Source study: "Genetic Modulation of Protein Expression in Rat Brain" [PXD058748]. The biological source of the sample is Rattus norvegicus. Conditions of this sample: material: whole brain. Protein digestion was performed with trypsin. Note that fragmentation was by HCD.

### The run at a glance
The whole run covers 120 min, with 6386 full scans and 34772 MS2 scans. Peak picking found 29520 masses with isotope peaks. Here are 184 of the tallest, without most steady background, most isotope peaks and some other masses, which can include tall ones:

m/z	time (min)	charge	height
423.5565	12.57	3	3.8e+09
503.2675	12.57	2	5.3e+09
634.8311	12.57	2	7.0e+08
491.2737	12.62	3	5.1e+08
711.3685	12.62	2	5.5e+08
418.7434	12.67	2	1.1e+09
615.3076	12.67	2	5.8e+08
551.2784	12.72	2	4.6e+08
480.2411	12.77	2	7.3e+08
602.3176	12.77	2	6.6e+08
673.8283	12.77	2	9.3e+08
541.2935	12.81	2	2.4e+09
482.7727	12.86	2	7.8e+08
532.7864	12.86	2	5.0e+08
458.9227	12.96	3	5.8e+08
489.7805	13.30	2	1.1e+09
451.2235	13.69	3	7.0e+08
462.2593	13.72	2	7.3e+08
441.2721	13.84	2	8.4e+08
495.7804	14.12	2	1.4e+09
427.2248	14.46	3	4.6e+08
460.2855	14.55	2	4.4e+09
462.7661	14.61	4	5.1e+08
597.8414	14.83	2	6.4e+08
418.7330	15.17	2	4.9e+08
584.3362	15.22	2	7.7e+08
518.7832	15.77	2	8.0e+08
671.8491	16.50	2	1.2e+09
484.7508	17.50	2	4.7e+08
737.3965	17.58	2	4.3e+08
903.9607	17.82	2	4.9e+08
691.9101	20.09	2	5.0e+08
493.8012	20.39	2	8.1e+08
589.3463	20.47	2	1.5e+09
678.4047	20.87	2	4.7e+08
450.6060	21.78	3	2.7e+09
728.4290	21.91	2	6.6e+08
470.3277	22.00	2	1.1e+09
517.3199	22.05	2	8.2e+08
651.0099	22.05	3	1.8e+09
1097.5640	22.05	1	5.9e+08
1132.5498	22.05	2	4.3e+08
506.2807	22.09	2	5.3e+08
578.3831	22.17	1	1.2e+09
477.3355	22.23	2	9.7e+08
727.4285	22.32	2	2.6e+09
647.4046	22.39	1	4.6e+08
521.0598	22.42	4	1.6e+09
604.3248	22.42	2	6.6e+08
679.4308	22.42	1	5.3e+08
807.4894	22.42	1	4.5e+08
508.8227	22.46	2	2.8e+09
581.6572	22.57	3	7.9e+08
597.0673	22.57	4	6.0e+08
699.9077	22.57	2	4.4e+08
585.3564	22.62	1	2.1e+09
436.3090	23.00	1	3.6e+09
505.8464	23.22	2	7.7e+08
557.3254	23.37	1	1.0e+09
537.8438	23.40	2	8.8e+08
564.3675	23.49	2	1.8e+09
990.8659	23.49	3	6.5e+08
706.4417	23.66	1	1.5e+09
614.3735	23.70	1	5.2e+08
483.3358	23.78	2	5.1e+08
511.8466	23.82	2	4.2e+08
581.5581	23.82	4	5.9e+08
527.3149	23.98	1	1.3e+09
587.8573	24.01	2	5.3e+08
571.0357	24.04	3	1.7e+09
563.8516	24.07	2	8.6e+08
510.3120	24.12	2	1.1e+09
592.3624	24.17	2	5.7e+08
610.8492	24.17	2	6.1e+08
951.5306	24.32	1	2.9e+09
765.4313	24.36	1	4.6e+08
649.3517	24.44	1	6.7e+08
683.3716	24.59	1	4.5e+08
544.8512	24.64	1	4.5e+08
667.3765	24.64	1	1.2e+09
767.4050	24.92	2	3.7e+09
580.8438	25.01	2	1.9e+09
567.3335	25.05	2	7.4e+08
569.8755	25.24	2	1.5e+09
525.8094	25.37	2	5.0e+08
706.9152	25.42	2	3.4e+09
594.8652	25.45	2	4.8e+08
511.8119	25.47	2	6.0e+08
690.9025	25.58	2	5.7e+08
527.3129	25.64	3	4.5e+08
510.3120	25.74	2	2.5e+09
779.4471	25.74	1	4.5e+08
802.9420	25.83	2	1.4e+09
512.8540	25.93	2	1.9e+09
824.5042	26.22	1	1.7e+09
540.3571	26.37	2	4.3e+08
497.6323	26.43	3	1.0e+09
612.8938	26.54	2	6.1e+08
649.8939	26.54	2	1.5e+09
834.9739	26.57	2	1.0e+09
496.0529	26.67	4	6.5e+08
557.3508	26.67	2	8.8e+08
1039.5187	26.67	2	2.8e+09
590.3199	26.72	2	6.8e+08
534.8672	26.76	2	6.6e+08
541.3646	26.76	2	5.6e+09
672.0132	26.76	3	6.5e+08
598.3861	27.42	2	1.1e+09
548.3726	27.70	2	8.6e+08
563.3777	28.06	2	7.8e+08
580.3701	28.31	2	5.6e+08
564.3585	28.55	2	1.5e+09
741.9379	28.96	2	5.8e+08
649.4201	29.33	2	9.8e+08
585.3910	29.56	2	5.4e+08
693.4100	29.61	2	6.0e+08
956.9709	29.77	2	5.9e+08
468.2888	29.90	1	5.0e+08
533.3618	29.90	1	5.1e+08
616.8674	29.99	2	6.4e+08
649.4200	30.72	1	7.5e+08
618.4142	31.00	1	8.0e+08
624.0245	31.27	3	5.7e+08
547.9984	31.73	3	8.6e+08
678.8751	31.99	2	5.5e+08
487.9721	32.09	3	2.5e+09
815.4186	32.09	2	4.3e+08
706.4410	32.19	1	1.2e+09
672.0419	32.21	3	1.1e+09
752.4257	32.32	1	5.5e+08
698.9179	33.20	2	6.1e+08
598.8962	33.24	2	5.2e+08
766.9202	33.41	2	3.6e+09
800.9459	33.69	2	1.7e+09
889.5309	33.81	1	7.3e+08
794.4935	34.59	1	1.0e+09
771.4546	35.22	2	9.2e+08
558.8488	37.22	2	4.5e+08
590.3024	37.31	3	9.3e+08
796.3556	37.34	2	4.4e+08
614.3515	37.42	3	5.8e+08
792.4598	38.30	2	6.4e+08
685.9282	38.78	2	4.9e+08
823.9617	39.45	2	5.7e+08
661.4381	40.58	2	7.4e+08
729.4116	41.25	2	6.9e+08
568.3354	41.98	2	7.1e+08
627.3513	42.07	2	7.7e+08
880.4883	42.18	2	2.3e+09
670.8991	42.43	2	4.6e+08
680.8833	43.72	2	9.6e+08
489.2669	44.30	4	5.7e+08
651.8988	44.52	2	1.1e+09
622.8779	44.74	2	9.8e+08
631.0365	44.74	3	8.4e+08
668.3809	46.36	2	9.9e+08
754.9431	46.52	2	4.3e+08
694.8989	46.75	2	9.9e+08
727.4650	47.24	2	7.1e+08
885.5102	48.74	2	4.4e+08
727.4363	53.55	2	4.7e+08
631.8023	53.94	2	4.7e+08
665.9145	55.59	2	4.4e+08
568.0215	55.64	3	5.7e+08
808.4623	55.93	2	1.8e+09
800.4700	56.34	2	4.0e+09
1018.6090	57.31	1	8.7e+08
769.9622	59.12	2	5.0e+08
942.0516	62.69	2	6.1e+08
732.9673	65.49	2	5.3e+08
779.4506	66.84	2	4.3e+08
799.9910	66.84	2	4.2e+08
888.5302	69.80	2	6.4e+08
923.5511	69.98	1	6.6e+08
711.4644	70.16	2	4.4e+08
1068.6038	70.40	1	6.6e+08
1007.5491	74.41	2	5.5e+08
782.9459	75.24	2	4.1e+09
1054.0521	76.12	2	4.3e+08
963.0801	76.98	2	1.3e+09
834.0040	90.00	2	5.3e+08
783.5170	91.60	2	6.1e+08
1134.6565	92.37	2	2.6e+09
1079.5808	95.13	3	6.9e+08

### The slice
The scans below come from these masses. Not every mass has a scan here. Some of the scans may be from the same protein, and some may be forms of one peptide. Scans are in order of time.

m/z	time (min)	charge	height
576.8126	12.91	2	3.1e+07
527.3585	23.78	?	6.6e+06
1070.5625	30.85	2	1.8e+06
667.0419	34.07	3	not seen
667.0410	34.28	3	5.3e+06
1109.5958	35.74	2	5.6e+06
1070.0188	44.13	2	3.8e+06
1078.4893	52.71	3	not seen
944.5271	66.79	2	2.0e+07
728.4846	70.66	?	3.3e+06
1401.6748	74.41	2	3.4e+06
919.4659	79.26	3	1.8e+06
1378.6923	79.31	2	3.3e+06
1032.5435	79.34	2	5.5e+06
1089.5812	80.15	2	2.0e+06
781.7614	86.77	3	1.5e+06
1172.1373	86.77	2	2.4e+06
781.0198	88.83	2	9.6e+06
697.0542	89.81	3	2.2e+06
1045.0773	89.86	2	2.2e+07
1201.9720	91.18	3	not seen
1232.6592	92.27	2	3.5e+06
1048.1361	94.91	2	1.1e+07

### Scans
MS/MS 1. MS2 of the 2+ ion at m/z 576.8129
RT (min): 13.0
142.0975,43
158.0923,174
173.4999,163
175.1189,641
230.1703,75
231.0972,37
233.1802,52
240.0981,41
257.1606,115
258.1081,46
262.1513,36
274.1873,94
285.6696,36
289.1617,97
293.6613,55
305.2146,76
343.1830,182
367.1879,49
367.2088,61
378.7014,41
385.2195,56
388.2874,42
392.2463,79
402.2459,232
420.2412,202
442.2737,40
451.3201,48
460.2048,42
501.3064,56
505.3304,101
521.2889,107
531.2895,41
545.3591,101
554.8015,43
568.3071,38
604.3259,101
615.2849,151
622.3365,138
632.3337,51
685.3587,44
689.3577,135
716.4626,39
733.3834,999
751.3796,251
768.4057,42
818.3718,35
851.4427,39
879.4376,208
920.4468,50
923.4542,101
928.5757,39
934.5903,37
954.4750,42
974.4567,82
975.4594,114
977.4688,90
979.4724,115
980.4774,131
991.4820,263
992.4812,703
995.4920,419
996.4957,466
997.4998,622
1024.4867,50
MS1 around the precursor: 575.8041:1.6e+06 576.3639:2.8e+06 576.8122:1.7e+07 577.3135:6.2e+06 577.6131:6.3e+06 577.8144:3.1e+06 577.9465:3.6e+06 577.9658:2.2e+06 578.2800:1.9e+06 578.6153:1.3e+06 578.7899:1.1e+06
Leading candidate: (+304.21)-DTTEQVR (prob. 99%)
Assignments: 158.0923 -> y1-NH3; 175.1189 -> y1; 257.1606 -> y2-NH3; 274.1873 -> y2; 305.2146 -> tag ion; 385.2195 -> y3-NH3; 392.2463 -> a1; 402.2459 -> y3; 420.2412 -> b1; 460.2048 -> internal-TTEQ; 521.2889 -> b2; 531.2895 -> y4; 604.3259 -> b3-H2O; 622.3365 -> b3; 632.3337 -> y5; 733.3834 -> y6; 751.3796 -> b4; 851.4427 -> a5; 879.4376 -> b5

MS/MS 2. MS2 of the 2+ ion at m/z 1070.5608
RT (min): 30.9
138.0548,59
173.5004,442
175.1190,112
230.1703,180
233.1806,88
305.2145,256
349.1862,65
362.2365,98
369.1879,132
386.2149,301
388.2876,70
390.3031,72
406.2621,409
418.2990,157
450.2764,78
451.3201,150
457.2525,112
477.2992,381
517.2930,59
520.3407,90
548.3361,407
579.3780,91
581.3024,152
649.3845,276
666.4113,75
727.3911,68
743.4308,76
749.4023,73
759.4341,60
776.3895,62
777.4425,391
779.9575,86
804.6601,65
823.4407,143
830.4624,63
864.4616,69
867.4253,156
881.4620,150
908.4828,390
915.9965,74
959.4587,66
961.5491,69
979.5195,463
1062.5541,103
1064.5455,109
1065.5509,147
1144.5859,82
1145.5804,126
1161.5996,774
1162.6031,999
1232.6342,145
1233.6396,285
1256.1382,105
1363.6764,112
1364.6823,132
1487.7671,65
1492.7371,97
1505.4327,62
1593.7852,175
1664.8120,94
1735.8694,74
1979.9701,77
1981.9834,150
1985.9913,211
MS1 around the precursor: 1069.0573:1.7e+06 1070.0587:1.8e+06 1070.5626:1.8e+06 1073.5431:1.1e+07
Leading candidate: (+304.21)-TAATQMAPPSGPPATAPGGR (prob. 99%)
Assignments: 175.1190 -> y1; 305.2145 -> tag ion; 369.1879 -> y4-NH3; 386.2149 -> y4; 406.2621 -> b1; 457.2525 -> y5; 477.2992 -> b2; 520.3407 -> a3; 548.3361 -> b3; 581.3024 -> y13++; 649.3845 -> b4; 759.4341 -> b5-H2O; 777.4425 -> b5; 823.4407 -> y9; 908.4828 -> b6; 979.5195 -> b7; 1064.5455 -> y12; 1161.5996 -> y13; 1162.6031 -> y13 M+1; 1232.6342 -> y14; 1363.6764 -> y15; 1364.6823 -> y15 M+1

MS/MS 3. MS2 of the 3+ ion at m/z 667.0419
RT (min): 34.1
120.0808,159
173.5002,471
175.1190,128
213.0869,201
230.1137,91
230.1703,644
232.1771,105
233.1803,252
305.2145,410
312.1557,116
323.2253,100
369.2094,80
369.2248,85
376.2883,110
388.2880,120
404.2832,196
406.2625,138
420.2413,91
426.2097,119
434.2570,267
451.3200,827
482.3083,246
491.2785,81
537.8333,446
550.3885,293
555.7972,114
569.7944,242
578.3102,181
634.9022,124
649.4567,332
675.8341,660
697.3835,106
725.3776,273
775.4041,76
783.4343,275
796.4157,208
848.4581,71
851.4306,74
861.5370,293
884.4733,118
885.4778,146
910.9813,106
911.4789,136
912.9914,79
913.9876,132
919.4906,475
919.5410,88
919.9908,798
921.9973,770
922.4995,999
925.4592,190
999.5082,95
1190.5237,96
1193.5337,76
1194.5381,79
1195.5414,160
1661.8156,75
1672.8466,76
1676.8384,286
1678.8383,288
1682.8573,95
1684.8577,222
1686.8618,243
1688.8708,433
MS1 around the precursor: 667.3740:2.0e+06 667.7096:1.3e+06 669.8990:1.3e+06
Leading candidate: (+304.21)-EGSFAEGRPDVVK(+304.21) (prob. 99%)
Assignments: 120.0808 -> immonium F; 305.2145 -> tag ion; 312.1557 -> internal-PDV; 406.2625 -> a1; 426.2097 -> internal-GRPD; 434.2570 -> b1; 451.3200 -> y1; 491.2785 -> b2; 537.8333 -> y7++; 550.3885 -> y2; 569.7944 -> b8++; 578.3102 -> b3; 649.4567 -> y3; 675.8341 -> b10++; 697.3835 -> a4; 725.3776 -> b4; 783.4343 -> y12++; 796.4157 -> b5; 861.5370 -> y5; 925.4592 -> b6

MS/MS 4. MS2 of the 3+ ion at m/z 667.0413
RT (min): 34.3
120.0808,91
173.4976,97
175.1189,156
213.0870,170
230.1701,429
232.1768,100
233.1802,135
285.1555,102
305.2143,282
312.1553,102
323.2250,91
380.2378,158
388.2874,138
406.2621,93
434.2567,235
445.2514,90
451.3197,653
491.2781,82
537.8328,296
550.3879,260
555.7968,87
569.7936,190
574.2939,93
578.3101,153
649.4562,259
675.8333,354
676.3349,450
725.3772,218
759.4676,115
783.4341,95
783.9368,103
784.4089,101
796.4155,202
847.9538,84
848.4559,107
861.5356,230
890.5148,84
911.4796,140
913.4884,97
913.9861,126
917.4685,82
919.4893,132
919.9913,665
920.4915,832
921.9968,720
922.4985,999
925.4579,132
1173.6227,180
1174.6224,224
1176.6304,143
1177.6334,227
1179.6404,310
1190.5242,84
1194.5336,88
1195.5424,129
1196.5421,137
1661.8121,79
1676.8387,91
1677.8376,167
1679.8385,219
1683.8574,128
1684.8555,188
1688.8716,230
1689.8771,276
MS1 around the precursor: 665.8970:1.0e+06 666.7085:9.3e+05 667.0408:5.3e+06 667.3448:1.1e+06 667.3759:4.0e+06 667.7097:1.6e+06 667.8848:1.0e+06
The same precursor as scan 3 and at about the same time. The peaks in common include that scan's b8++, b10++, y1, y2, y3, y5, y7++ and y12++.
Leading candidate: (+304.21)-EGSFAEGRPDVVK(+304.21) (prob. 99%)
Assignments: 120.0808 -> immonium F; 305.2143 -> tag ion; 312.1553 -> internal-PDV; 406.2621 -> a1; 434.2567 -> b1; 451.3197 -> y1; 491.2781 -> b2; 537.8328 -> y7++; 550.3879 -> y2; 569.7936 -> b8++; 578.3101 -> b3; 649.4562 -> y3; 675.8333 -> b10++; 676.3349 -> b10++ M+1; 725.3772 -> b4; 783.4341 -> y12++; 783.9368 -> y12++ M+1; 796.4155 -> b5; 861.5356 -> y5; 925.4579 -> b6

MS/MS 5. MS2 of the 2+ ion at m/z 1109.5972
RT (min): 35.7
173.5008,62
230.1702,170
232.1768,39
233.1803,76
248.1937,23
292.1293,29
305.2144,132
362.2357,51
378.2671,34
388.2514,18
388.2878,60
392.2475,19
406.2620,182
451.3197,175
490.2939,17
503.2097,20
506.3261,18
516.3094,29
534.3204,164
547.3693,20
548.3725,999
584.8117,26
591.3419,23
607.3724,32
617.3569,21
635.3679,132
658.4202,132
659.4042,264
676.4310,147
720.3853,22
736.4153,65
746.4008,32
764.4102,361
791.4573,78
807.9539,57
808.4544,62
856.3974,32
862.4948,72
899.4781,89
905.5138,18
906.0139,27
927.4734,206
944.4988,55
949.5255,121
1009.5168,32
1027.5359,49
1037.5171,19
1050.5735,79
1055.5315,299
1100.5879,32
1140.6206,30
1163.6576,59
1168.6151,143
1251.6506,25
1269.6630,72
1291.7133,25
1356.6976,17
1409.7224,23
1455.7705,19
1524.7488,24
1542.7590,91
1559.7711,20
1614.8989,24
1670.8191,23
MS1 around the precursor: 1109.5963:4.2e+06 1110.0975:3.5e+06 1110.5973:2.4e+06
Leading candidate: (+304.21)-TQTEYQLTSADQPK(+304.21) (prob. 99%)
Assignments: 292.1293 -> internal-YQ; 305.2144 -> tag ion; 378.2671 -> a1; 406.2620 -> b1; 451.3197 -> y1; 506.3261 -> a2; 516.3094 -> b2-H2O; 534.3204 -> b2; 548.3725 -> y2; 607.3724 -> a3; 617.3569 -> b3-H2O; 635.3679 -> b3; 658.4202 -> y3-H2O; 659.4042 -> y3-NH3; 676.4310 -> y3; 736.4153 -> a4; 746.4008 -> b4-H2O; 764.4102 -> b4; 791.4573 -> y4; 862.4948 -> y5; 899.4781 -> a5; 927.4734 -> b5; 949.5255 -> y6; 1027.5359 -> a6; 1037.5171 -> b6-H2O; 1050.5735 -> y7; 1055.5315 -> b6; 1100.5879 -> p-H2O++; 1140.6206 -> a7; 1163.6576 -> y8; 1168.6151 -> b7; 1251.6506 -> b8-H2O; 1269.6630 -> b8; 1291.7133 -> y9; 1356.6976 -> b9; 1409.7224 -> b10-H2O; 1524.7488 -> b11-H2O; 1542.7590 -> b11; 1670.8191 -> b12

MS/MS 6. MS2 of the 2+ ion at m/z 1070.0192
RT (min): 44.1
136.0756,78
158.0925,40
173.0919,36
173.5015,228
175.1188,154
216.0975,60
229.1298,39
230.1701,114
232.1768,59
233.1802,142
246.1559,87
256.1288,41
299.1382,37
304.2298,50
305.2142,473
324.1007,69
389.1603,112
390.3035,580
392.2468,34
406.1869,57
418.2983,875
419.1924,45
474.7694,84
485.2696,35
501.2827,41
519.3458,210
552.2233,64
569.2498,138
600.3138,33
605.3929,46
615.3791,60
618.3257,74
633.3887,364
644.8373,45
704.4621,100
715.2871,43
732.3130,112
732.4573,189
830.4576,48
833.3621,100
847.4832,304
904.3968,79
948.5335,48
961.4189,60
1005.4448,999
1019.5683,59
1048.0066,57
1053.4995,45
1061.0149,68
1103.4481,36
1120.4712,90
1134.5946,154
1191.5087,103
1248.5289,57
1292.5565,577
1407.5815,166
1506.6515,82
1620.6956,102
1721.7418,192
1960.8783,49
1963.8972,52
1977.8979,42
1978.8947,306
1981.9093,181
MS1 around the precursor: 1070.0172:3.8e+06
Leading candidate: (+304.21)-ITNVDTADTATYYC(+57.02)AR (prob. 99%)
Assignments: 136.0756 -> immonium Y; 158.0925 -> y1-NH3; 173.0919 -> internal-TA; 175.1188 -> y1; 216.0975 -> internal-TN; 229.1298 -> y2-NH3; 246.1559 -> y2; 305.2142 -> tag ion; 324.1007 -> internal-YC(+57.02); 389.1603 -> y3-NH3; 390.3035 -> a1; 406.1869 -> y3; 418.2983 -> b1; 519.3458 -> b2; 552.2233 -> y4-NH3; 569.2498 -> y4; 605.3929 -> a3; 615.3791 -> b3-H2O; 633.3887 -> b3; 704.4621 -> a4; 715.2871 -> y5-NH3; 732.3130 -> y5; 732.4573 -> b4; 830.4576 -> b5-NH3; 833.3621 -> y6; 847.4832 -> b5; 904.3968 -> y7; 948.5335 -> b6; 1005.4448 -> y8; 1019.5683 -> b7; 1061.0149 -> p-H2O++; 1103.4481 -> y9-NH3; 1120.4712 -> y9; 1134.5946 -> b8; 1191.5087 -> y10; 1292.5565 -> y11; 1407.5815 -> y12; 1506.6515 -> y13; 1620.6956 -> y14; 1721.7418 -> y15

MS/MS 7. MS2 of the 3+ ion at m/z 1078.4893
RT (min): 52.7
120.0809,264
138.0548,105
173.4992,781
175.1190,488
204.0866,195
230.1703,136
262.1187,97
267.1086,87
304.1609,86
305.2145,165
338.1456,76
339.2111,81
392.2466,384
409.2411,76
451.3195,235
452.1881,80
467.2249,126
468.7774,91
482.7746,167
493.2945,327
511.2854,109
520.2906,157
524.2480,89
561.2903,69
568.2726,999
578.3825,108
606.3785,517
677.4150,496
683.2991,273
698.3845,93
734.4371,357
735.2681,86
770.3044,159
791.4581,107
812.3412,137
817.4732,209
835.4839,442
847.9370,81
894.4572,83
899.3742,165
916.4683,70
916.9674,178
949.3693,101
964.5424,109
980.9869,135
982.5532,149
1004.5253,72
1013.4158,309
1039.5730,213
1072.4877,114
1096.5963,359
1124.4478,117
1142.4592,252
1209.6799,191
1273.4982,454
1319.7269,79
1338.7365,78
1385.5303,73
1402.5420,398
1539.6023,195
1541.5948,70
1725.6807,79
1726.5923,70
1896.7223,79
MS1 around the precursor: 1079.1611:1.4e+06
Leading candidate: (+304.21)-STLAGTFGGLQGDNAHEMENSEDTYER (prob. 99%)
Assignments: 120.0809 -> immonium F; 175.1190 -> y1; 262.1187 -> internal-FGG; 267.1086 -> internal-HE; 304.1609 -> y2; 305.2145 -> tag ion; 338.1456 -> internal-AHE; 392.2466 -> b1; 452.1881 -> internal-NAHE; 467.2249 -> y3; 493.2945 -> b2; 568.2726 -> y4; 578.3825 -> a3; 606.3785 -> b3; 677.4150 -> b4; 683.2991 -> y5; 734.4371 -> b5; 770.3044 -> y12++; 812.3412 -> y6; 817.4732 -> b6-H2O; 835.4839 -> b6; 899.3742 -> y7; 916.4683 -> b16++; 964.5424 -> b7-H2O; 980.9869 -> b17++; 982.5532 -> b7; 1013.4158 -> y8; 1039.5730 -> b8; 1072.4877 -> p-H2O+++; 1096.5963 -> b9; 1124.4478 -> y9-H2O; 1142.4592 -> y9; 1209.6799 -> b10; 1273.4982 -> y10; 1319.7269 -> b11-H2O; 1402.5420 -> y11; 1539.6023 -> y12; 1896.7223 -> y16

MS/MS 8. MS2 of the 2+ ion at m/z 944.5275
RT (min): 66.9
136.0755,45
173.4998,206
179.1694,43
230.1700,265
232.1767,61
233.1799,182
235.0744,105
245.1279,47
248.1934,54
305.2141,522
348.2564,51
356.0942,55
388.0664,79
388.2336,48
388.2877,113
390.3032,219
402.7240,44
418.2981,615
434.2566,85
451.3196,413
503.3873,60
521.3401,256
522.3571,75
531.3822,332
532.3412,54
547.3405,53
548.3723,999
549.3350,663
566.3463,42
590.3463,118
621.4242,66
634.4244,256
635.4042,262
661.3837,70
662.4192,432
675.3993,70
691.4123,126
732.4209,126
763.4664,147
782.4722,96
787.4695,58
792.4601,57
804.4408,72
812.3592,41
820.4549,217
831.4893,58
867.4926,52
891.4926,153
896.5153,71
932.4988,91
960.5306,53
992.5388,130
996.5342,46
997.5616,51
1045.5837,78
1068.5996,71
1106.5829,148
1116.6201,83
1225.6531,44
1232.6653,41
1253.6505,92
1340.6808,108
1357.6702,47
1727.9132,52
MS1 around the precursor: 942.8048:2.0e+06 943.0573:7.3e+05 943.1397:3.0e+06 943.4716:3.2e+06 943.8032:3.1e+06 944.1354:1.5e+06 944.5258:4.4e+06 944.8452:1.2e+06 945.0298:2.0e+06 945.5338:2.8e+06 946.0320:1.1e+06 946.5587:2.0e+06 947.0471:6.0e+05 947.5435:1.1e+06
Leading candidate: (+304.21)-LIC(+57.02)EATNFSPK(+304.21) (prob. 99%)
Assignments: 305.2141 -> tag ion; 390.3032 -> a1; 418.2981 -> b1; 451.3196 -> y1; 503.3873 -> a2; 531.3822 -> b2; 548.3723 -> y2; 635.4042 -> y3; 691.4123 -> b3; 782.4722 -> y4; 792.4601 -> a4; 820.4549 -> b4; 891.4926 -> b5; 896.5153 -> y5; 992.5388 -> b6; 997.5616 -> y6; 1068.5996 -> y7; 1106.5829 -> b7; 1225.6531 -> a8; 1253.6505 -> b8; 1340.6808 -> b9; 1357.6702 -> y9

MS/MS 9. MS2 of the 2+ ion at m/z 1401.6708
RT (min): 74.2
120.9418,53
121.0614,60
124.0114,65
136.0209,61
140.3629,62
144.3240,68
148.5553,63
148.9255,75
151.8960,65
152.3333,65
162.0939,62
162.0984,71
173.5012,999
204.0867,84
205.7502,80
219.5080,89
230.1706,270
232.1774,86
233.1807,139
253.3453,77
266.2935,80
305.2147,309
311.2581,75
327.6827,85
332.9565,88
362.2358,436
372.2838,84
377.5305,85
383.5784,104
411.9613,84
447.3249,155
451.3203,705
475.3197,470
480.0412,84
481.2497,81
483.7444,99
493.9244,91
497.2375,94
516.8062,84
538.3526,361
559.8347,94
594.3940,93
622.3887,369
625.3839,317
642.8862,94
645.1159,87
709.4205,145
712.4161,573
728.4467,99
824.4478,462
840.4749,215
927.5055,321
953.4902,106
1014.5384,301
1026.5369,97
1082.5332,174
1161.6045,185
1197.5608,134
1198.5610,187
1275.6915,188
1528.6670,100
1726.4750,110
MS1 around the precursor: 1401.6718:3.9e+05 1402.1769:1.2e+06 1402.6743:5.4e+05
Leading candidate: (+304.21)-GLFSDEEDSEDLFSSQSSSK(+304.21) (prob. 99%)
Assignments: 305.2147 -> tag ion; 362.2358 -> b1; 447.3249 -> a2; 451.3203 -> y1; 475.3197 -> b2; 538.3526 -> y2; 594.3940 -> a3; 622.3887 -> b3; 625.3839 -> y3; 709.4205 -> b4; 712.4161 -> y4; 824.4478 -> b5; 840.4749 -> y5; 927.5055 -> y6; 953.4902 -> b6; 1014.5384 -> y7; 1082.5332 -> b7; 1161.6045 -> y8; 1197.5608 -> b8; 1198.5610 -> b8 M+1; 1528.6670 -> b11

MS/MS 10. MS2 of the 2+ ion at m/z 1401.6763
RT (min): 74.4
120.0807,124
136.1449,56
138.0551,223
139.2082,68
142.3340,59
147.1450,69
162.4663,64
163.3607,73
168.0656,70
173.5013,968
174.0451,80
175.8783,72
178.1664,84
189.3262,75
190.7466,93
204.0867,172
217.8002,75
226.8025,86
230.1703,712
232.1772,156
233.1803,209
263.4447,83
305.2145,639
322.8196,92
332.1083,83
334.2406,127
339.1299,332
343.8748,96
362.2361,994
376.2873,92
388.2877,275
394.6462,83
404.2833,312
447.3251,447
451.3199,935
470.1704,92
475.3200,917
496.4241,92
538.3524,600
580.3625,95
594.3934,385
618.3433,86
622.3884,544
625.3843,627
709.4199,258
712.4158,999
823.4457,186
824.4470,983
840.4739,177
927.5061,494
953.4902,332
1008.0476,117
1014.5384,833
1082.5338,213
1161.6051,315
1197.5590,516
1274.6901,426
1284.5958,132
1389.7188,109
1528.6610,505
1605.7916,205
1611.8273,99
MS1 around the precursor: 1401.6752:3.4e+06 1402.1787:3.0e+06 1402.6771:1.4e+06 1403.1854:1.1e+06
Same precursor as scan 9 and at about the same time. The peaks in common include scan 9's y1, y2, y3, y4, y5, y6, y7 and y8.
Leading candidate: (+304.21)-GLFSDEEDSEDLFSSQSSSK(+304.21) (prob. 99%)
Assignments: 120.0807 -> immonium F; 305.2145 -> tag ion; 332.1083 -> internal-SDE; 334.2406 -> a1; 362.2361 -> b1; 447.3251 -> a2; 451.3199 -> y1; 475.3200 -> b2; 538.3524 -> y2; 594.3934 -> a3; 622.3884 -> b3; 625.3843 -> y3; 709.4199 -> b4; 712.4158 -> y4; 823.4457 -> y5-NH3; 824.4470 -> b5; 840.4739 -> y5; 927.5061 -> y6; 953.4902 -> b6; 1014.5384 -> y7; 1082.5338 -> b7; 1161.6051 -> y8; 1197.5590 -> b8; 1274.6901 -> y9; 1284.5958 -> b9; 1389.7188 -> y10; 1528.6610 -> b11; 1605.7916 -> y12

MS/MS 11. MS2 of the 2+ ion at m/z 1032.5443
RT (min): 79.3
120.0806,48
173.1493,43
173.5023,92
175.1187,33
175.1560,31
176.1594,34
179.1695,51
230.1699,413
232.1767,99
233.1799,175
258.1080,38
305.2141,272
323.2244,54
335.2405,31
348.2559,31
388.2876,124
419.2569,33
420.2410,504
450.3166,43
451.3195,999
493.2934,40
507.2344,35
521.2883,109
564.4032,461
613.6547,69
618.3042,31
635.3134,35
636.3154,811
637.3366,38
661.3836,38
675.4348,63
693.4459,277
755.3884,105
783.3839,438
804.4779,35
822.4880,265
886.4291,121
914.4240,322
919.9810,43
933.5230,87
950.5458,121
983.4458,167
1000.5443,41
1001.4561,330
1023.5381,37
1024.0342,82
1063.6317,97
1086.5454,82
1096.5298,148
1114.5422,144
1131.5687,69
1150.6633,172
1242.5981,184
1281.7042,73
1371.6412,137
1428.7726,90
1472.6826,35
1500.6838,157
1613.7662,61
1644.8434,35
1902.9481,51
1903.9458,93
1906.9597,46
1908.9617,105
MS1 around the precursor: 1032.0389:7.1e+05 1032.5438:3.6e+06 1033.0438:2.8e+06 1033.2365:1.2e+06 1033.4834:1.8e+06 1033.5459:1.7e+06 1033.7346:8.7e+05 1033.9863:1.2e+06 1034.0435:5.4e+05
Leading candidate: (+304.21)-DTDFMSLQEELK(+304.21) (prob. 99%)
Assignments: 120.0806 -> immonium F; 258.1080 -> internal-QE; 305.2141 -> tag ion; 420.2410 -> b1; 451.3195 -> y1; 493.2934 -> a2; 521.2883 -> b2; 564.4032 -> y2; 618.3042 -> b3-H2O; 636.3154 -> b3; 675.4348 -> y3-H2O; 693.4459 -> y3; 755.3884 -> a4; 783.3839 -> b4; 804.4779 -> y4-H2O; 822.4880 -> y4; 886.4291 -> a5; 914.4240 -> b5; 933.5230 -> y5-NH3; 950.5458 -> y5; 983.4458 -> b6-H2O; 1001.4561 -> b6; 1023.5381 -> p-H2O++; 1024.0342 -> p-NH3++; 1063.6317 -> y6; 1086.5454 -> a7; 1096.5298 -> b7-H2O; 1114.5422 -> b7; 1150.6633 -> y7; 1242.5981 -> b8; 1281.7042 -> y8; 1371.6412 -> b9; 1428.7726 -> y9; 1472.6826 -> a10; 1500.6838 -> b10; 1613.7662 -> b11; 1644.8434 -> y11

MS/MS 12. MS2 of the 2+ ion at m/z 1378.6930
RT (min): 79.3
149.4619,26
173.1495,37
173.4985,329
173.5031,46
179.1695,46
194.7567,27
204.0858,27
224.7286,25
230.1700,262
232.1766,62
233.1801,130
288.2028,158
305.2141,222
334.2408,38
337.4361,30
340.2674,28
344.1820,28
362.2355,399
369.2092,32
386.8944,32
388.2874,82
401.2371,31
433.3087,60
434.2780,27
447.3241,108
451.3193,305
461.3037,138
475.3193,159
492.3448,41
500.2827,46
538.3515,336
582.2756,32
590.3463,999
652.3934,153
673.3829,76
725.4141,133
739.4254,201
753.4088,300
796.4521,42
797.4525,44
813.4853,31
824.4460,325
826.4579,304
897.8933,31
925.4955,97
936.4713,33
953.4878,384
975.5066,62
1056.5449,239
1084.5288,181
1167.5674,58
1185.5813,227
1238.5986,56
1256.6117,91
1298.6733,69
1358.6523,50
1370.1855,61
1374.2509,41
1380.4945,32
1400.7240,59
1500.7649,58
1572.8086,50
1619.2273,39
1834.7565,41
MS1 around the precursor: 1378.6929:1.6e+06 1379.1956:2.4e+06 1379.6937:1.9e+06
Leading candidate: (+304.21)-GLDYAEMTATTLETESSNSK(+304.21) (prob. 99%)
Assignments: 305.2141 -> tag ion; 334.2408 -> a1; 344.1820 -> internal-TLE; 362.2355 -> b1; 433.3087 -> y1-H2O; 447.3241 -> a2; 451.3193 -> y1; 475.3193 -> b2; 538.3515 -> y2; 590.3463 -> b3; 652.3934 -> y3; 725.4141 -> a4; 739.4254 -> y4; 753.4088 -> b4; 796.4521 -> a5; 797.4525 -> a5 M+1; 824.4460 -> b5; 826.4579 -> y5; 925.4955 -> a6; 953.4878 -> b6; 1056.5449 -> y7; 1084.5288 -> b7; 1167.5674 -> b8-H2O; 1185.5813 -> b8; 1238.5986 -> b9-H2O; 1256.6117 -> b9; 1298.6733 -> y9; 1370.1855 -> p-NH3++; 1500.7649 -> y11

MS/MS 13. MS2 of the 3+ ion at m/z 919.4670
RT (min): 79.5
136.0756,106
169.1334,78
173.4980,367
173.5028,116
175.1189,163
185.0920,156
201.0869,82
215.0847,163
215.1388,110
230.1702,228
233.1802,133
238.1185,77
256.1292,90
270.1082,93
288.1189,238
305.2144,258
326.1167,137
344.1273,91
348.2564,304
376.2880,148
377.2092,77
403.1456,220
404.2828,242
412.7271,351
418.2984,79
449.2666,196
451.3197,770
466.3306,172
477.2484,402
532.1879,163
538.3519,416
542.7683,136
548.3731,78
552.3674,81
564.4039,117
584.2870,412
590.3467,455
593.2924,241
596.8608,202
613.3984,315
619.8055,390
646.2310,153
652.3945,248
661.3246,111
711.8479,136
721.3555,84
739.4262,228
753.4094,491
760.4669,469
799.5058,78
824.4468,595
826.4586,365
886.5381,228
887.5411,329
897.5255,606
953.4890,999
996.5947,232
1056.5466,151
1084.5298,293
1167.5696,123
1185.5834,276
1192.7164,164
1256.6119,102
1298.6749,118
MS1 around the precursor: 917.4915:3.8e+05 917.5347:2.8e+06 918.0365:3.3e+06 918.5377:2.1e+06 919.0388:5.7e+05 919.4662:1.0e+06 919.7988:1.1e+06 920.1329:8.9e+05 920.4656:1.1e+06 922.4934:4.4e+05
Same neutral mass as scan 12, in a different charge state and at about the same time. Shared peaks include that scan's b9, y1, y2, y3, y4, y5, y7 and y9.
Leading candidate: (+304.21)-GLDYAEMTATTLETESSNSK(+304.21) (prob. 98%)
Assignments: 136.0756 -> immonium Y; 201.0869 -> internal-AE; 215.1388 -> internal-TL; 305.2144 -> tag ion; 451.3197 -> y1; 538.3519 -> y2; 590.3467 -> b3; 652.3945 -> y3; 739.4262 -> y4; 753.4094 -> b4; 824.4468 -> b5; 826.4586 -> y5; 953.4890 -> b6; 1056.5466 -> y7; 1084.5298 -> b7; 1167.5696 -> b8-H2O; 1185.5834 -> b8; 1256.6119 -> b9; 1298.6749 -> y9

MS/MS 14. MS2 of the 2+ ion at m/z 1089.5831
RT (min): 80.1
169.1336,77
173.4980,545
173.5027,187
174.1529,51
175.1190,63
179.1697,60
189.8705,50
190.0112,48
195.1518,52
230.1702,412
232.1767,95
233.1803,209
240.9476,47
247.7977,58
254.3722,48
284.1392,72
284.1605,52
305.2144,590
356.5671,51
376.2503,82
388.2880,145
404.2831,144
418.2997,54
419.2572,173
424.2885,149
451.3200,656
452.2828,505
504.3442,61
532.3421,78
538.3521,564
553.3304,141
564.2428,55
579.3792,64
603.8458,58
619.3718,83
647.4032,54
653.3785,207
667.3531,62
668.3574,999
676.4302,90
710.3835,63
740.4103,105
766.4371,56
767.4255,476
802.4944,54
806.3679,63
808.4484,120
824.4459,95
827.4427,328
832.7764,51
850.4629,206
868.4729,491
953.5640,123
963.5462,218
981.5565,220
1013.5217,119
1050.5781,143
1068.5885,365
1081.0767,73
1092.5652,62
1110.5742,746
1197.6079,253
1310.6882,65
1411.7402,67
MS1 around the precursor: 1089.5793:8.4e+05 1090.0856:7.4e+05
Leading candidate: (+304.21)-FTDVTLSPWSSDSK(+304.21) (prob. 99%)
Assignments: 284.1392 -> internal-PW; 305.2144 -> tag ion; 424.2885 -> a1; 451.3200 -> y1; 452.2828 -> b1; 538.3521 -> y2; 553.3304 -> b2; 653.3785 -> y3; 668.3574 -> b3; 740.4103 -> y4; 767.4255 -> b4; 827.4427 -> y5; 850.4629 -> b5-H2O; 868.4729 -> b5; 953.5640 -> a6; 963.5462 -> b6-H2O; 981.5565 -> b6; 1013.5217 -> y6; 1050.5781 -> b7-H2O; 1068.5885 -> b7; 1081.0767 -> p-NH3++; 1092.5652 -> y7-H2O; 1110.5742 -> y7; 1197.6079 -> y8; 1310.6882 -> y9; 1411.7402 -> y10

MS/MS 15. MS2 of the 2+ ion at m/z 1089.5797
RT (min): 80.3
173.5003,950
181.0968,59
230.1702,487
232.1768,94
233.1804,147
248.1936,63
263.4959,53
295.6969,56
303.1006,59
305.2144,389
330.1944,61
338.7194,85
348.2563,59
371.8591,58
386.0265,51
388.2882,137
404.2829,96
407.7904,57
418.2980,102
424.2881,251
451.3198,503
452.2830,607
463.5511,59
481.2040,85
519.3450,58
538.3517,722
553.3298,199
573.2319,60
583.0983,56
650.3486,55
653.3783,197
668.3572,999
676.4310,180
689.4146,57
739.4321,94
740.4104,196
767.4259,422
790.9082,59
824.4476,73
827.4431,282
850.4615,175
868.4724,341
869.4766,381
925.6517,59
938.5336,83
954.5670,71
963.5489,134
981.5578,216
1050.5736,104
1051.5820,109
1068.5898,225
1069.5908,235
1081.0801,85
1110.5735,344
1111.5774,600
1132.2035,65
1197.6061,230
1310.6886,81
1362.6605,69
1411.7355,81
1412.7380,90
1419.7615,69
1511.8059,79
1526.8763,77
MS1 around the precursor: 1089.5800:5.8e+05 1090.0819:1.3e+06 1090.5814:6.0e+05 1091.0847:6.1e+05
The same precursor as scan 14 and at about the same time. The peaks in common include scan 14's y2, y3, y4, y5, y7, y8, y9 and y10.
Leading candidate: (+304.21)-FTDVTLSPWSSDSK(+304.21) (prob. 99%)
Assignments: 305.2144 -> tag ion; 424.2881 -> a1; 451.3198 -> y1; 452.2830 -> b1; 538.3517 -> y2; 553.3298 -> b2; 573.2319 -> internal-PWSSD; 650.3486 -> b3-H2O; 653.3783 -> y3; 668.3572 -> b3; 739.4321 -> a4; 740.4104 -> y4; 767.4259 -> b4; 827.4431 -> y5; 850.4615 -> b5-H2O; 868.4724 -> b5; 963.5489 -> b6-H2O; 981.5578 -> b6; 1050.5736 -> b7-H2O; 1051.5820 -> b7-H2O M+1; 1068.5898 -> b7; 1069.5908 -> b7 M+1; 1110.5735 -> y7; 1197.6061 -> y8; 1310.6886 -> y9; 1411.7355 -> y10; 1412.7380 -> y10 M+1

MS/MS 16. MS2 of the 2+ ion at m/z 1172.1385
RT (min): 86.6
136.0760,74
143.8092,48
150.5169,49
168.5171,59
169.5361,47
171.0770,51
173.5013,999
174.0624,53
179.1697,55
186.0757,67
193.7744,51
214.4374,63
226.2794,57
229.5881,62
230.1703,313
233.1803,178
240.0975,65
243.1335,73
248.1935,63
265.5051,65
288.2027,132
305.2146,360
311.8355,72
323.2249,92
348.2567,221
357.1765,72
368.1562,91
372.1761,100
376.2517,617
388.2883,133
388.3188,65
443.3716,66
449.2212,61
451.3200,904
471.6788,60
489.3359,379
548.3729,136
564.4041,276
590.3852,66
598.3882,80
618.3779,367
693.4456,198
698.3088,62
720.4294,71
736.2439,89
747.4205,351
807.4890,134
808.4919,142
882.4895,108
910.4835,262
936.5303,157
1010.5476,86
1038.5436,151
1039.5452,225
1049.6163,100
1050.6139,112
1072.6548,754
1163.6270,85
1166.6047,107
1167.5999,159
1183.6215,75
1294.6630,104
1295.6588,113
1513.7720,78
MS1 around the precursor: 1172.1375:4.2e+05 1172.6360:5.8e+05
Leading candidate: (+304.21)-ALEEYQQQLENELK(+304.21) (prob. 99%)
Assignments: 136.0760 -> immonium Y; 243.1335 -> internal-LE; 305.2146 -> tag ion; 348.2567 -> a1; 357.1765 -> internal-LEN; 372.1761 -> internal-LEE; 376.2517 -> b1; 451.3200 -> y1; 489.3359 -> b2; 564.4041 -> y2; 590.3852 -> a3; 618.3779 -> b3; 693.4456 -> y3; 747.4205 -> b4; 807.4890 -> y4; 882.4895 -> a5; 910.4835 -> b5; 936.5303 -> y5; 1010.5476 -> a6; 1038.5436 -> b6; 1049.6163 -> y6; 1050.6139 -> y6 M+1; 1163.6270 -> p-NH3++; 1166.6047 -> b7; 1294.6630 -> b8; 1295.6588 -> b8 M+1

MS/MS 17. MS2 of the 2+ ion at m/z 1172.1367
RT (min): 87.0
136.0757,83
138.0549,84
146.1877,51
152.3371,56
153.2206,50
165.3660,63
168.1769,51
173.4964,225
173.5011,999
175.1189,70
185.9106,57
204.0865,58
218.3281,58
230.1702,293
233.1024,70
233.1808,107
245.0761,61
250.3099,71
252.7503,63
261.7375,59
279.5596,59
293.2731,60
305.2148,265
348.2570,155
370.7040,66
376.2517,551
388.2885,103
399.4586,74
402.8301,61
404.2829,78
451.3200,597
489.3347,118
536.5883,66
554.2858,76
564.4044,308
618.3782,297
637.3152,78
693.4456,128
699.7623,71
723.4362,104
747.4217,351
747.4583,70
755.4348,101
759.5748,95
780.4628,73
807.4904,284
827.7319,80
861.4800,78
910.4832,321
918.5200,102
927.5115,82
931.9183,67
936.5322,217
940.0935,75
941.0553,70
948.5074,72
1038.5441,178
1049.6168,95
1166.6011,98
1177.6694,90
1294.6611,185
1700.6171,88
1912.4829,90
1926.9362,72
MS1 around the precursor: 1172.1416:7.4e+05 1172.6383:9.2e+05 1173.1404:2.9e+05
Same precursor as scan 16 and at about the same time. The peaks in common include that scan's b7, b8, y1, y2, y3, y4, y5 and y6.
Leading candidate: (+304.21)-ALEEYQQQLENELK(+304.21) (prob. 99%)
Assignments: 136.0757 -> immonium Y; 305.2148 -> tag ion; 348.2570 -> a1; 376.2517 -> b1; 451.3200 -> y1; 489.3347 -> b2; 564.4044 -> y2; 618.3782 -> b3; 693.4456 -> y3; 747.4217 -> b4; 807.4904 -> y4; 910.4832 -> b5; 918.5200 -> y5-H2O; 936.5322 -> y5; 1038.5441 -> b6; 1049.6168 -> y6; 1166.6011 -> b7; 1177.6694 -> y7; 1294.6611 -> b8

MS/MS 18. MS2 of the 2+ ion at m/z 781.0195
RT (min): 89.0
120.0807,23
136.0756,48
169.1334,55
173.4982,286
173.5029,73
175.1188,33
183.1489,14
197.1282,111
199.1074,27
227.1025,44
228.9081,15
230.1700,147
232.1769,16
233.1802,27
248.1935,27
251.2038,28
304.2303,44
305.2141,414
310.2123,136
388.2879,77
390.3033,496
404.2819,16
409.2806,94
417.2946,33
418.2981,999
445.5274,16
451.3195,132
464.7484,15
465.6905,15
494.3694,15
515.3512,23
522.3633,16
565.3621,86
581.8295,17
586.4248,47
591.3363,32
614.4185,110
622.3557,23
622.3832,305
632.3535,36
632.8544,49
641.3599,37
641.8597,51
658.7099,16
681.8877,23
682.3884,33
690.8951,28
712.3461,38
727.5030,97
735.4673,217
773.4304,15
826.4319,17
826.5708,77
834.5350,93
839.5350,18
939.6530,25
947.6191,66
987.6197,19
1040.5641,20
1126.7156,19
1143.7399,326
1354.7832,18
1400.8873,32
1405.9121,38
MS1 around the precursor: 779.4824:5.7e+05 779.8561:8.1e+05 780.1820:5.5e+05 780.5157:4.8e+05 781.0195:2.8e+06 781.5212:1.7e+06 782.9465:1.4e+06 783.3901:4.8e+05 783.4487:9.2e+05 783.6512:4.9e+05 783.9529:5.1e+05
Leading candidate: (+304.21)-LPVILVGNK(+304.21) (prob. 40%) or (+304.21)-LPVLVLGNK(+304.21) (prob. 35%) or (+304.21)-LPVLLVGNK(+304.21) (prob. 10%)
Assignments under the best match: 169.1334 -> internal-PV-CO; 197.1282 -> internal-PV; 305.2141 -> tag ion; 310.2123 -> internal-PVI; 390.3033 -> a1; 418.2981 -> b1; 451.3195 -> y1; 515.3512 -> b2; 522.3633 -> internal-PVILV; 565.3621 -> y2; 586.4248 -> a3; 614.4185 -> b3; 622.3832 -> y3; 727.5030 -> b4; 834.5350 -> y5; 939.6530 -> b6; 947.6191 -> y6; 1126.7156 -> y8-NH3; 1143.7399 -> y8

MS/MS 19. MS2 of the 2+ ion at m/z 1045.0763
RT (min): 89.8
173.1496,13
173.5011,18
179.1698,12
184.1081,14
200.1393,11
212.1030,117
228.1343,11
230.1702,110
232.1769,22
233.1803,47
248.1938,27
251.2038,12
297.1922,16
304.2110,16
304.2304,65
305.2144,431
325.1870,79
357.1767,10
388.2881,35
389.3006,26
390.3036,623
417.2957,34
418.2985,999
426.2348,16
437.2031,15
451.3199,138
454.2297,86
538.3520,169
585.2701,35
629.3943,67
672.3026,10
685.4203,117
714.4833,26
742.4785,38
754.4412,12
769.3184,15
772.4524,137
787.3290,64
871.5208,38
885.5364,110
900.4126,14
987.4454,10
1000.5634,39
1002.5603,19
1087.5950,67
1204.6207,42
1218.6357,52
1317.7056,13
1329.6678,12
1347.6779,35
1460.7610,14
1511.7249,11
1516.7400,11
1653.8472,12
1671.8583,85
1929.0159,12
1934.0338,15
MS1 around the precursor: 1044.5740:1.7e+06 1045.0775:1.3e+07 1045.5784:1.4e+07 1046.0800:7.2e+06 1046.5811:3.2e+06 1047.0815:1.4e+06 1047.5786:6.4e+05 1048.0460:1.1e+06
Leading candidate: (+304.21)-IPNIEMSDLSFSK(+304.21) (prob. 99%)
Assignments: 184.1081 -> internal-PN-CO; 200.1393 -> internal-NI-CO; 212.1030 -> internal-PN; 228.1343 -> internal-NI; 305.2144 -> tag ion; 325.1870 -> internal-PNI; 357.1767 -> internal-NIE; 390.3036 -> a1; 418.2985 -> b1; 451.3199 -> y1; 454.2297 -> internal-PNIE; 538.3520 -> y2; 585.2701 -> internal-PNIEM; 629.3943 -> b3; 672.3026 -> internal-PNIEMS; 685.4203 -> y3; 714.4833 -> a4; 742.4785 -> b4; 754.4412 -> y4-H2O; 772.4524 -> y4; 871.5208 -> b5; 885.5364 -> y5; 1000.5634 -> y6; 1002.5603 -> b6; 1087.5950 -> y7; 1204.6207 -> b8; 1218.6357 -> y8; 1317.7056 -> b9; 1329.6678 -> y9-H2O; 1347.6779 -> y9; 1460.7610 -> y10; 1653.8472 -> y12-H2O; 1671.8583 -> y12

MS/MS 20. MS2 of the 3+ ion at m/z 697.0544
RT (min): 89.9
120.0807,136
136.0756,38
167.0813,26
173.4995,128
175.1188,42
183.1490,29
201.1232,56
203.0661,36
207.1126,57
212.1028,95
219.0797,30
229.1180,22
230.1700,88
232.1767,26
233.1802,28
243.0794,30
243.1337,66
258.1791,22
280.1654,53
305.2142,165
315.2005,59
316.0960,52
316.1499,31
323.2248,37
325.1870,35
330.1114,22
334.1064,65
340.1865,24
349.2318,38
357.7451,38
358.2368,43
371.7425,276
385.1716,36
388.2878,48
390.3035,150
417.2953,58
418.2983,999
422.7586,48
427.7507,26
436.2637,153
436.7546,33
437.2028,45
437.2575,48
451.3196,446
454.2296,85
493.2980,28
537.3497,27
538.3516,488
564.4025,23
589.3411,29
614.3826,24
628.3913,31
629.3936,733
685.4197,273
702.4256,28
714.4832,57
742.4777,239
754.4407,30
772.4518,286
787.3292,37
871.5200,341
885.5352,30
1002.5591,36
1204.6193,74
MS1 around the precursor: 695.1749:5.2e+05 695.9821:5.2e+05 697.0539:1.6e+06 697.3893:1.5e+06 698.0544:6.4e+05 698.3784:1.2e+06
Same neutral mass as scan 19, at another charge and at about the same time. The peaks in common include scan 19's b5, b6, b8, y1, y2, y3, y4 and y5.
Leading candidate: (+304.21)-IPNIEMSDLSFSK(+304.21) (prob. 99%)
Assignments: 120.0807 -> immonium F; 201.1232 -> internal-LS; 203.0661 -> internal-SD; 212.1028 -> internal-PN; 219.0797 -> internal-MS; 229.1180 -> internal-DL; 243.1337 -> internal-IE; 305.2142 -> tag ion; 316.0960 -> internal-MSD-H2O; 316.1499 -> internal-SDL; 325.1870 -> internal-PNI; 334.1064 -> internal-MSD; 390.3035 -> a1; 418.2983 -> b1; 451.3196 -> y1; 454.2296 -> internal-PNIE; 538.3516 -> y2; 629.3936 -> b3; 685.4197 -> y3; 714.4832 -> a4; 742.4777 -> b4; 754.4407 -> y4-H2O; 772.4518 -> y4; 871.5200 -> b5; 885.5352 -> y5; 1002.5591 -> b6; 1204.6193 -> b8

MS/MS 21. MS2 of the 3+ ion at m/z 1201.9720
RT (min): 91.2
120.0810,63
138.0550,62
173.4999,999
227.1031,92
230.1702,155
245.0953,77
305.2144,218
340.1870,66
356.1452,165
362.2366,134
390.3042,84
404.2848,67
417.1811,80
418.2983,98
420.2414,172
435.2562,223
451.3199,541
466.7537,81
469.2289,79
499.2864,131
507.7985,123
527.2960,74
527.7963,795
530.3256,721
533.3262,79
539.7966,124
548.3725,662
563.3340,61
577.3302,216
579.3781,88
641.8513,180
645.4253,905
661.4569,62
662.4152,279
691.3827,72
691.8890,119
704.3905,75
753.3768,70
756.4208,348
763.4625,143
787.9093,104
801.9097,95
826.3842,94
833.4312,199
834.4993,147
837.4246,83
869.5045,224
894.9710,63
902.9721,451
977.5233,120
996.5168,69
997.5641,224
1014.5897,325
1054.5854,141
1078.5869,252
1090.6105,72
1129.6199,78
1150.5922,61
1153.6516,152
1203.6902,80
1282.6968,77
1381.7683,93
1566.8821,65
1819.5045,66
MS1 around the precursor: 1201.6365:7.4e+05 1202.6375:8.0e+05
Leading candidate: (+304.21)-GPAPELQGVEVALAPEELELDPM(+15.99)AM(+15.99)TQK(+304.21) (prob. 90%)
Assignments: 305.2144 -> tag ion; 340.1870 -> internal-PEL; 356.1452 -> internal-PEE; 362.2366 -> b1; 451.3199 -> y1; 469.2289 -> internal-PEEL; 530.3256 -> b3; 579.3781 -> y2; 662.4152 -> y3-H2O; 756.4208 -> b5; 763.4625 -> y4-CH4SO; 834.4993 -> y5-CH4SO; 869.5045 -> b6; 997.5641 -> b7; 1054.5854 -> b8; 1078.5869 -> y7-CH4SO; 1153.6516 -> b9; 1282.6968 -> b10; 1381.7683 -> b11

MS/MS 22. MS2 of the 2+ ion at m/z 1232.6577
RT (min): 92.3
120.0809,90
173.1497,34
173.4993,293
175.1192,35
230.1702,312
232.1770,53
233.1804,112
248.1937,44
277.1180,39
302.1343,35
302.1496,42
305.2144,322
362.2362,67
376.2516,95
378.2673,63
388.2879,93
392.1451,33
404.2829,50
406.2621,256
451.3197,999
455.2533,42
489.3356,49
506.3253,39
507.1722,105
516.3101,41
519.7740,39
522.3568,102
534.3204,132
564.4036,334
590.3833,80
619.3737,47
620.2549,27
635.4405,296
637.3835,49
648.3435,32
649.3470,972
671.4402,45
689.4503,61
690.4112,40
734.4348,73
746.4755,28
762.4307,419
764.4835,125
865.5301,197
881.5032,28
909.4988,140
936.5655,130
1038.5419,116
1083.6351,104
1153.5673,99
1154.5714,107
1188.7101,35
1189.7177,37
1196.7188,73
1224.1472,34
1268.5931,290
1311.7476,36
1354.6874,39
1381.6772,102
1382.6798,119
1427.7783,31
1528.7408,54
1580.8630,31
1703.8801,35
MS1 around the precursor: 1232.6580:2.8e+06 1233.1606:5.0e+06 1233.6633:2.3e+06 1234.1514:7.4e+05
Leading candidate: (+304.21)-TQDIFEDDIFATEAIK(+304.21) (prob. 99%)
Assignments: 120.0809 -> immonium F; 277.1180 -> internal-FE; 302.1343 -> internal-ATE; 305.2144 -> tag ion; 378.2673 -> a1; 392.1451 -> internal-FED; 406.2621 -> b1; 451.3197 -> y1; 506.3253 -> a2; 507.1722 -> internal-FEDD; 516.3101 -> b2-H2O; 534.3204 -> b2; 564.4036 -> y2; 635.4405 -> y3; 649.3470 -> b3; 734.4348 -> a4; 746.4755 -> y4-H2O; 762.4307 -> b4; 764.4835 -> y4; 865.5301 -> y5; 881.5032 -> a5; 909.4988 -> b5; 936.5655 -> y6; 1038.5419 -> b6; 1083.6351 -> y7; 1153.5673 -> b7; 1154.5714 -> b7 M+1; 1196.7188 -> y8; 1224.1472 -> p-NH3++; 1268.5931 -> b8; 1311.7476 -> y9; 1381.6772 -> b9; 1382.6798 -> b9 M+1; 1528.7408 -> b10

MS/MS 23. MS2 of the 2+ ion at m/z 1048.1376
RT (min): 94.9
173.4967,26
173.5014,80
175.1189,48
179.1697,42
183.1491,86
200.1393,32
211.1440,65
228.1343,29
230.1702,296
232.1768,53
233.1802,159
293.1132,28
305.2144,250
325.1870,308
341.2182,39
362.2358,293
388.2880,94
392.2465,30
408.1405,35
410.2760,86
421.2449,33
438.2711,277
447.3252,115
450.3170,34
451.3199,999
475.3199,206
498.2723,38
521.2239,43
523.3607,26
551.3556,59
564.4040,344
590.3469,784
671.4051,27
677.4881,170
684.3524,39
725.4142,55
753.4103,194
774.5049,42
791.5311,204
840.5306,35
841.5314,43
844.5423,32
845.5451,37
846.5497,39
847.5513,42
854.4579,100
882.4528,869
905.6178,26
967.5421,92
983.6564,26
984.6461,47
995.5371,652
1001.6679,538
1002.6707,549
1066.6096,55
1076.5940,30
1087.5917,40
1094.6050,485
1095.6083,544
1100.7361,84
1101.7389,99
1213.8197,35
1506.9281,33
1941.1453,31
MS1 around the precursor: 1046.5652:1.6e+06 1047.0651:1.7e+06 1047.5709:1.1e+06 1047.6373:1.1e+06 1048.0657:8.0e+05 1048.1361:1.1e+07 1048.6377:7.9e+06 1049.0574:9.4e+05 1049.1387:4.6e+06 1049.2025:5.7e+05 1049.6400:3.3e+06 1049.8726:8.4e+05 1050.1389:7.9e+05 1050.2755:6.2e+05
Leading candidate: (+304.21)-GIDYEIVPINLIK(+304.21) (prob. 99%)
Assignments: 183.1491 -> internal-PI-CO; 200.1393 -> internal-IN-CO; 211.1440 -> internal-PI; 228.1343 -> internal-IN; 293.1132 -> internal-YE; 305.2144 -> tag ion; 325.1870 -> internal-PIN; 341.2182 -> internal-INL; 362.2358 -> b1; 408.1405 -> internal-DYE; 438.2711 -> internal-PINL; 447.3252 -> a2; 451.3199 -> y1; 475.3199 -> b2; 521.2239 -> internal-IDYE; 551.3556 -> internal-PINLI; 564.4040 -> y2; 590.3469 -> b3; 677.4881 -> y3; 725.4142 -> a4; 753.4103 -> b4; 774.5049 -> y4-NH3; 791.5311 -> y4; 854.4579 -> a5; 882.4528 -> b5; 967.5421 -> a6; 984.6461 -> y6-NH3; 995.5371 -> b6; 1001.6679 -> y6; 1002.6707 -> y6 M+1; 1066.6096 -> a7; 1076.5940 -> b7-H2O; 1094.6050 -> b7; 1095.6083 -> b7 M+1; 1100.7361 -> y7; 1101.7389 -> y7 M+1; 1213.8197 -> y8

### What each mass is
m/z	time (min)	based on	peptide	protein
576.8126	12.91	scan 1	(+304.21)-DTTEQVR	Atxn2
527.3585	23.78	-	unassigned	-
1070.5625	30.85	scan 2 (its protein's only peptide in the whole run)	(+304.21)-TAATQMAPPSGPPATAPGGR	Mapk8ip1 (rests on one peptide)
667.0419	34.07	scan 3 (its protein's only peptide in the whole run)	(+304.21)-EGSFAEGRPDVVK(+304.21)	Bcar3 (rests on one peptide)
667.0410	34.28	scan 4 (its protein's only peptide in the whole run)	(+304.21)-EGSFAEGRPDVVK(+304.21)	Bcar3 (rests on one peptide)
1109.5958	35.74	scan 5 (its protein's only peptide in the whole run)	(+304.21)-TQTEYQLTSADQPK(+304.21)	Caly (rests on one peptide)
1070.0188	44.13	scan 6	(+304.21)-ITNVDTADTATYYC(+57.02)AR	Igh-6
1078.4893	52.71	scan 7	(+304.21)-STLAGTFGGLQGDNAHEMENSEDTYER	Rem2
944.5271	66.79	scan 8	(+304.21)-LIC(+57.02)EATNFSPK(+304.21)	Igh-6
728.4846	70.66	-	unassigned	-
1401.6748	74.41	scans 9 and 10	(+304.21)-GLFSDEEDSEDLFSSQSSSK(+304.21)	Washc2
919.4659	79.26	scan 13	(+304.21)-GLDYAEMTATTLETESSNSK(+304.21)	Nbea
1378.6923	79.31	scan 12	(+304.21)-GLDYAEMTATTLETESSNSK(+304.21)	Nbea
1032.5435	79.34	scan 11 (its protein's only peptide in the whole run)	(+304.21)-DTDFMSLQEELK(+304.21)	Slmap (rests on one peptide)
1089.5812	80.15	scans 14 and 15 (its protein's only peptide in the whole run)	(+304.21)-FTDVTLSPWSSDSK(+304.21)	Gramd1a (rests on one peptide)
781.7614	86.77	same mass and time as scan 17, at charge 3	(+304.21)-ALEEYQQQLENELK(+304.21)	Utrn
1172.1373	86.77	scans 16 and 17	(+304.21)-ALEEYQQQLENELK(+304.21)	Utrn
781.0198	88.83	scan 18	(+304.21)-LPVILVGNK(+304.21) (only a guess)	Rem2 (or a close relative), if the peptide is right
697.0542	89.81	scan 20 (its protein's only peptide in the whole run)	(+304.21)-IPNIEMSDLSFSK(+304.21)	B2m (rests on one peptide)
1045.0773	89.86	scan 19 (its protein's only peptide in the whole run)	(+304.21)-IPNIEMSDLSFSK(+304.21)	B2m (rests on one peptide)
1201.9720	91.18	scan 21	(+304.21)-GPAPELQGVEVALAPEELELDPM(+15.99)AM(+15.99)TQK(+304.21)	Sf3b2
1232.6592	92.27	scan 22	(+304.21)-TQDIFEDDIFATEAIK(+304.21)	Washc2
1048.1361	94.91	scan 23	(+304.21)-GIDYEIVPINLIK(+304.21)	Gstz1

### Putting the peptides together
- Scans 6 and 8: 2 peptides of Igh-6 protein (Igh-6, Q569B3). These scans cover residues 103-118 and 275-285 of its 617 residues.
- Scans 9, 10 and 22: 2 peptides of WASH complex subunit 2 (Washc2, Q80X08). These scans cover residues 528-547 and 1217-1232 of its 1328 residues.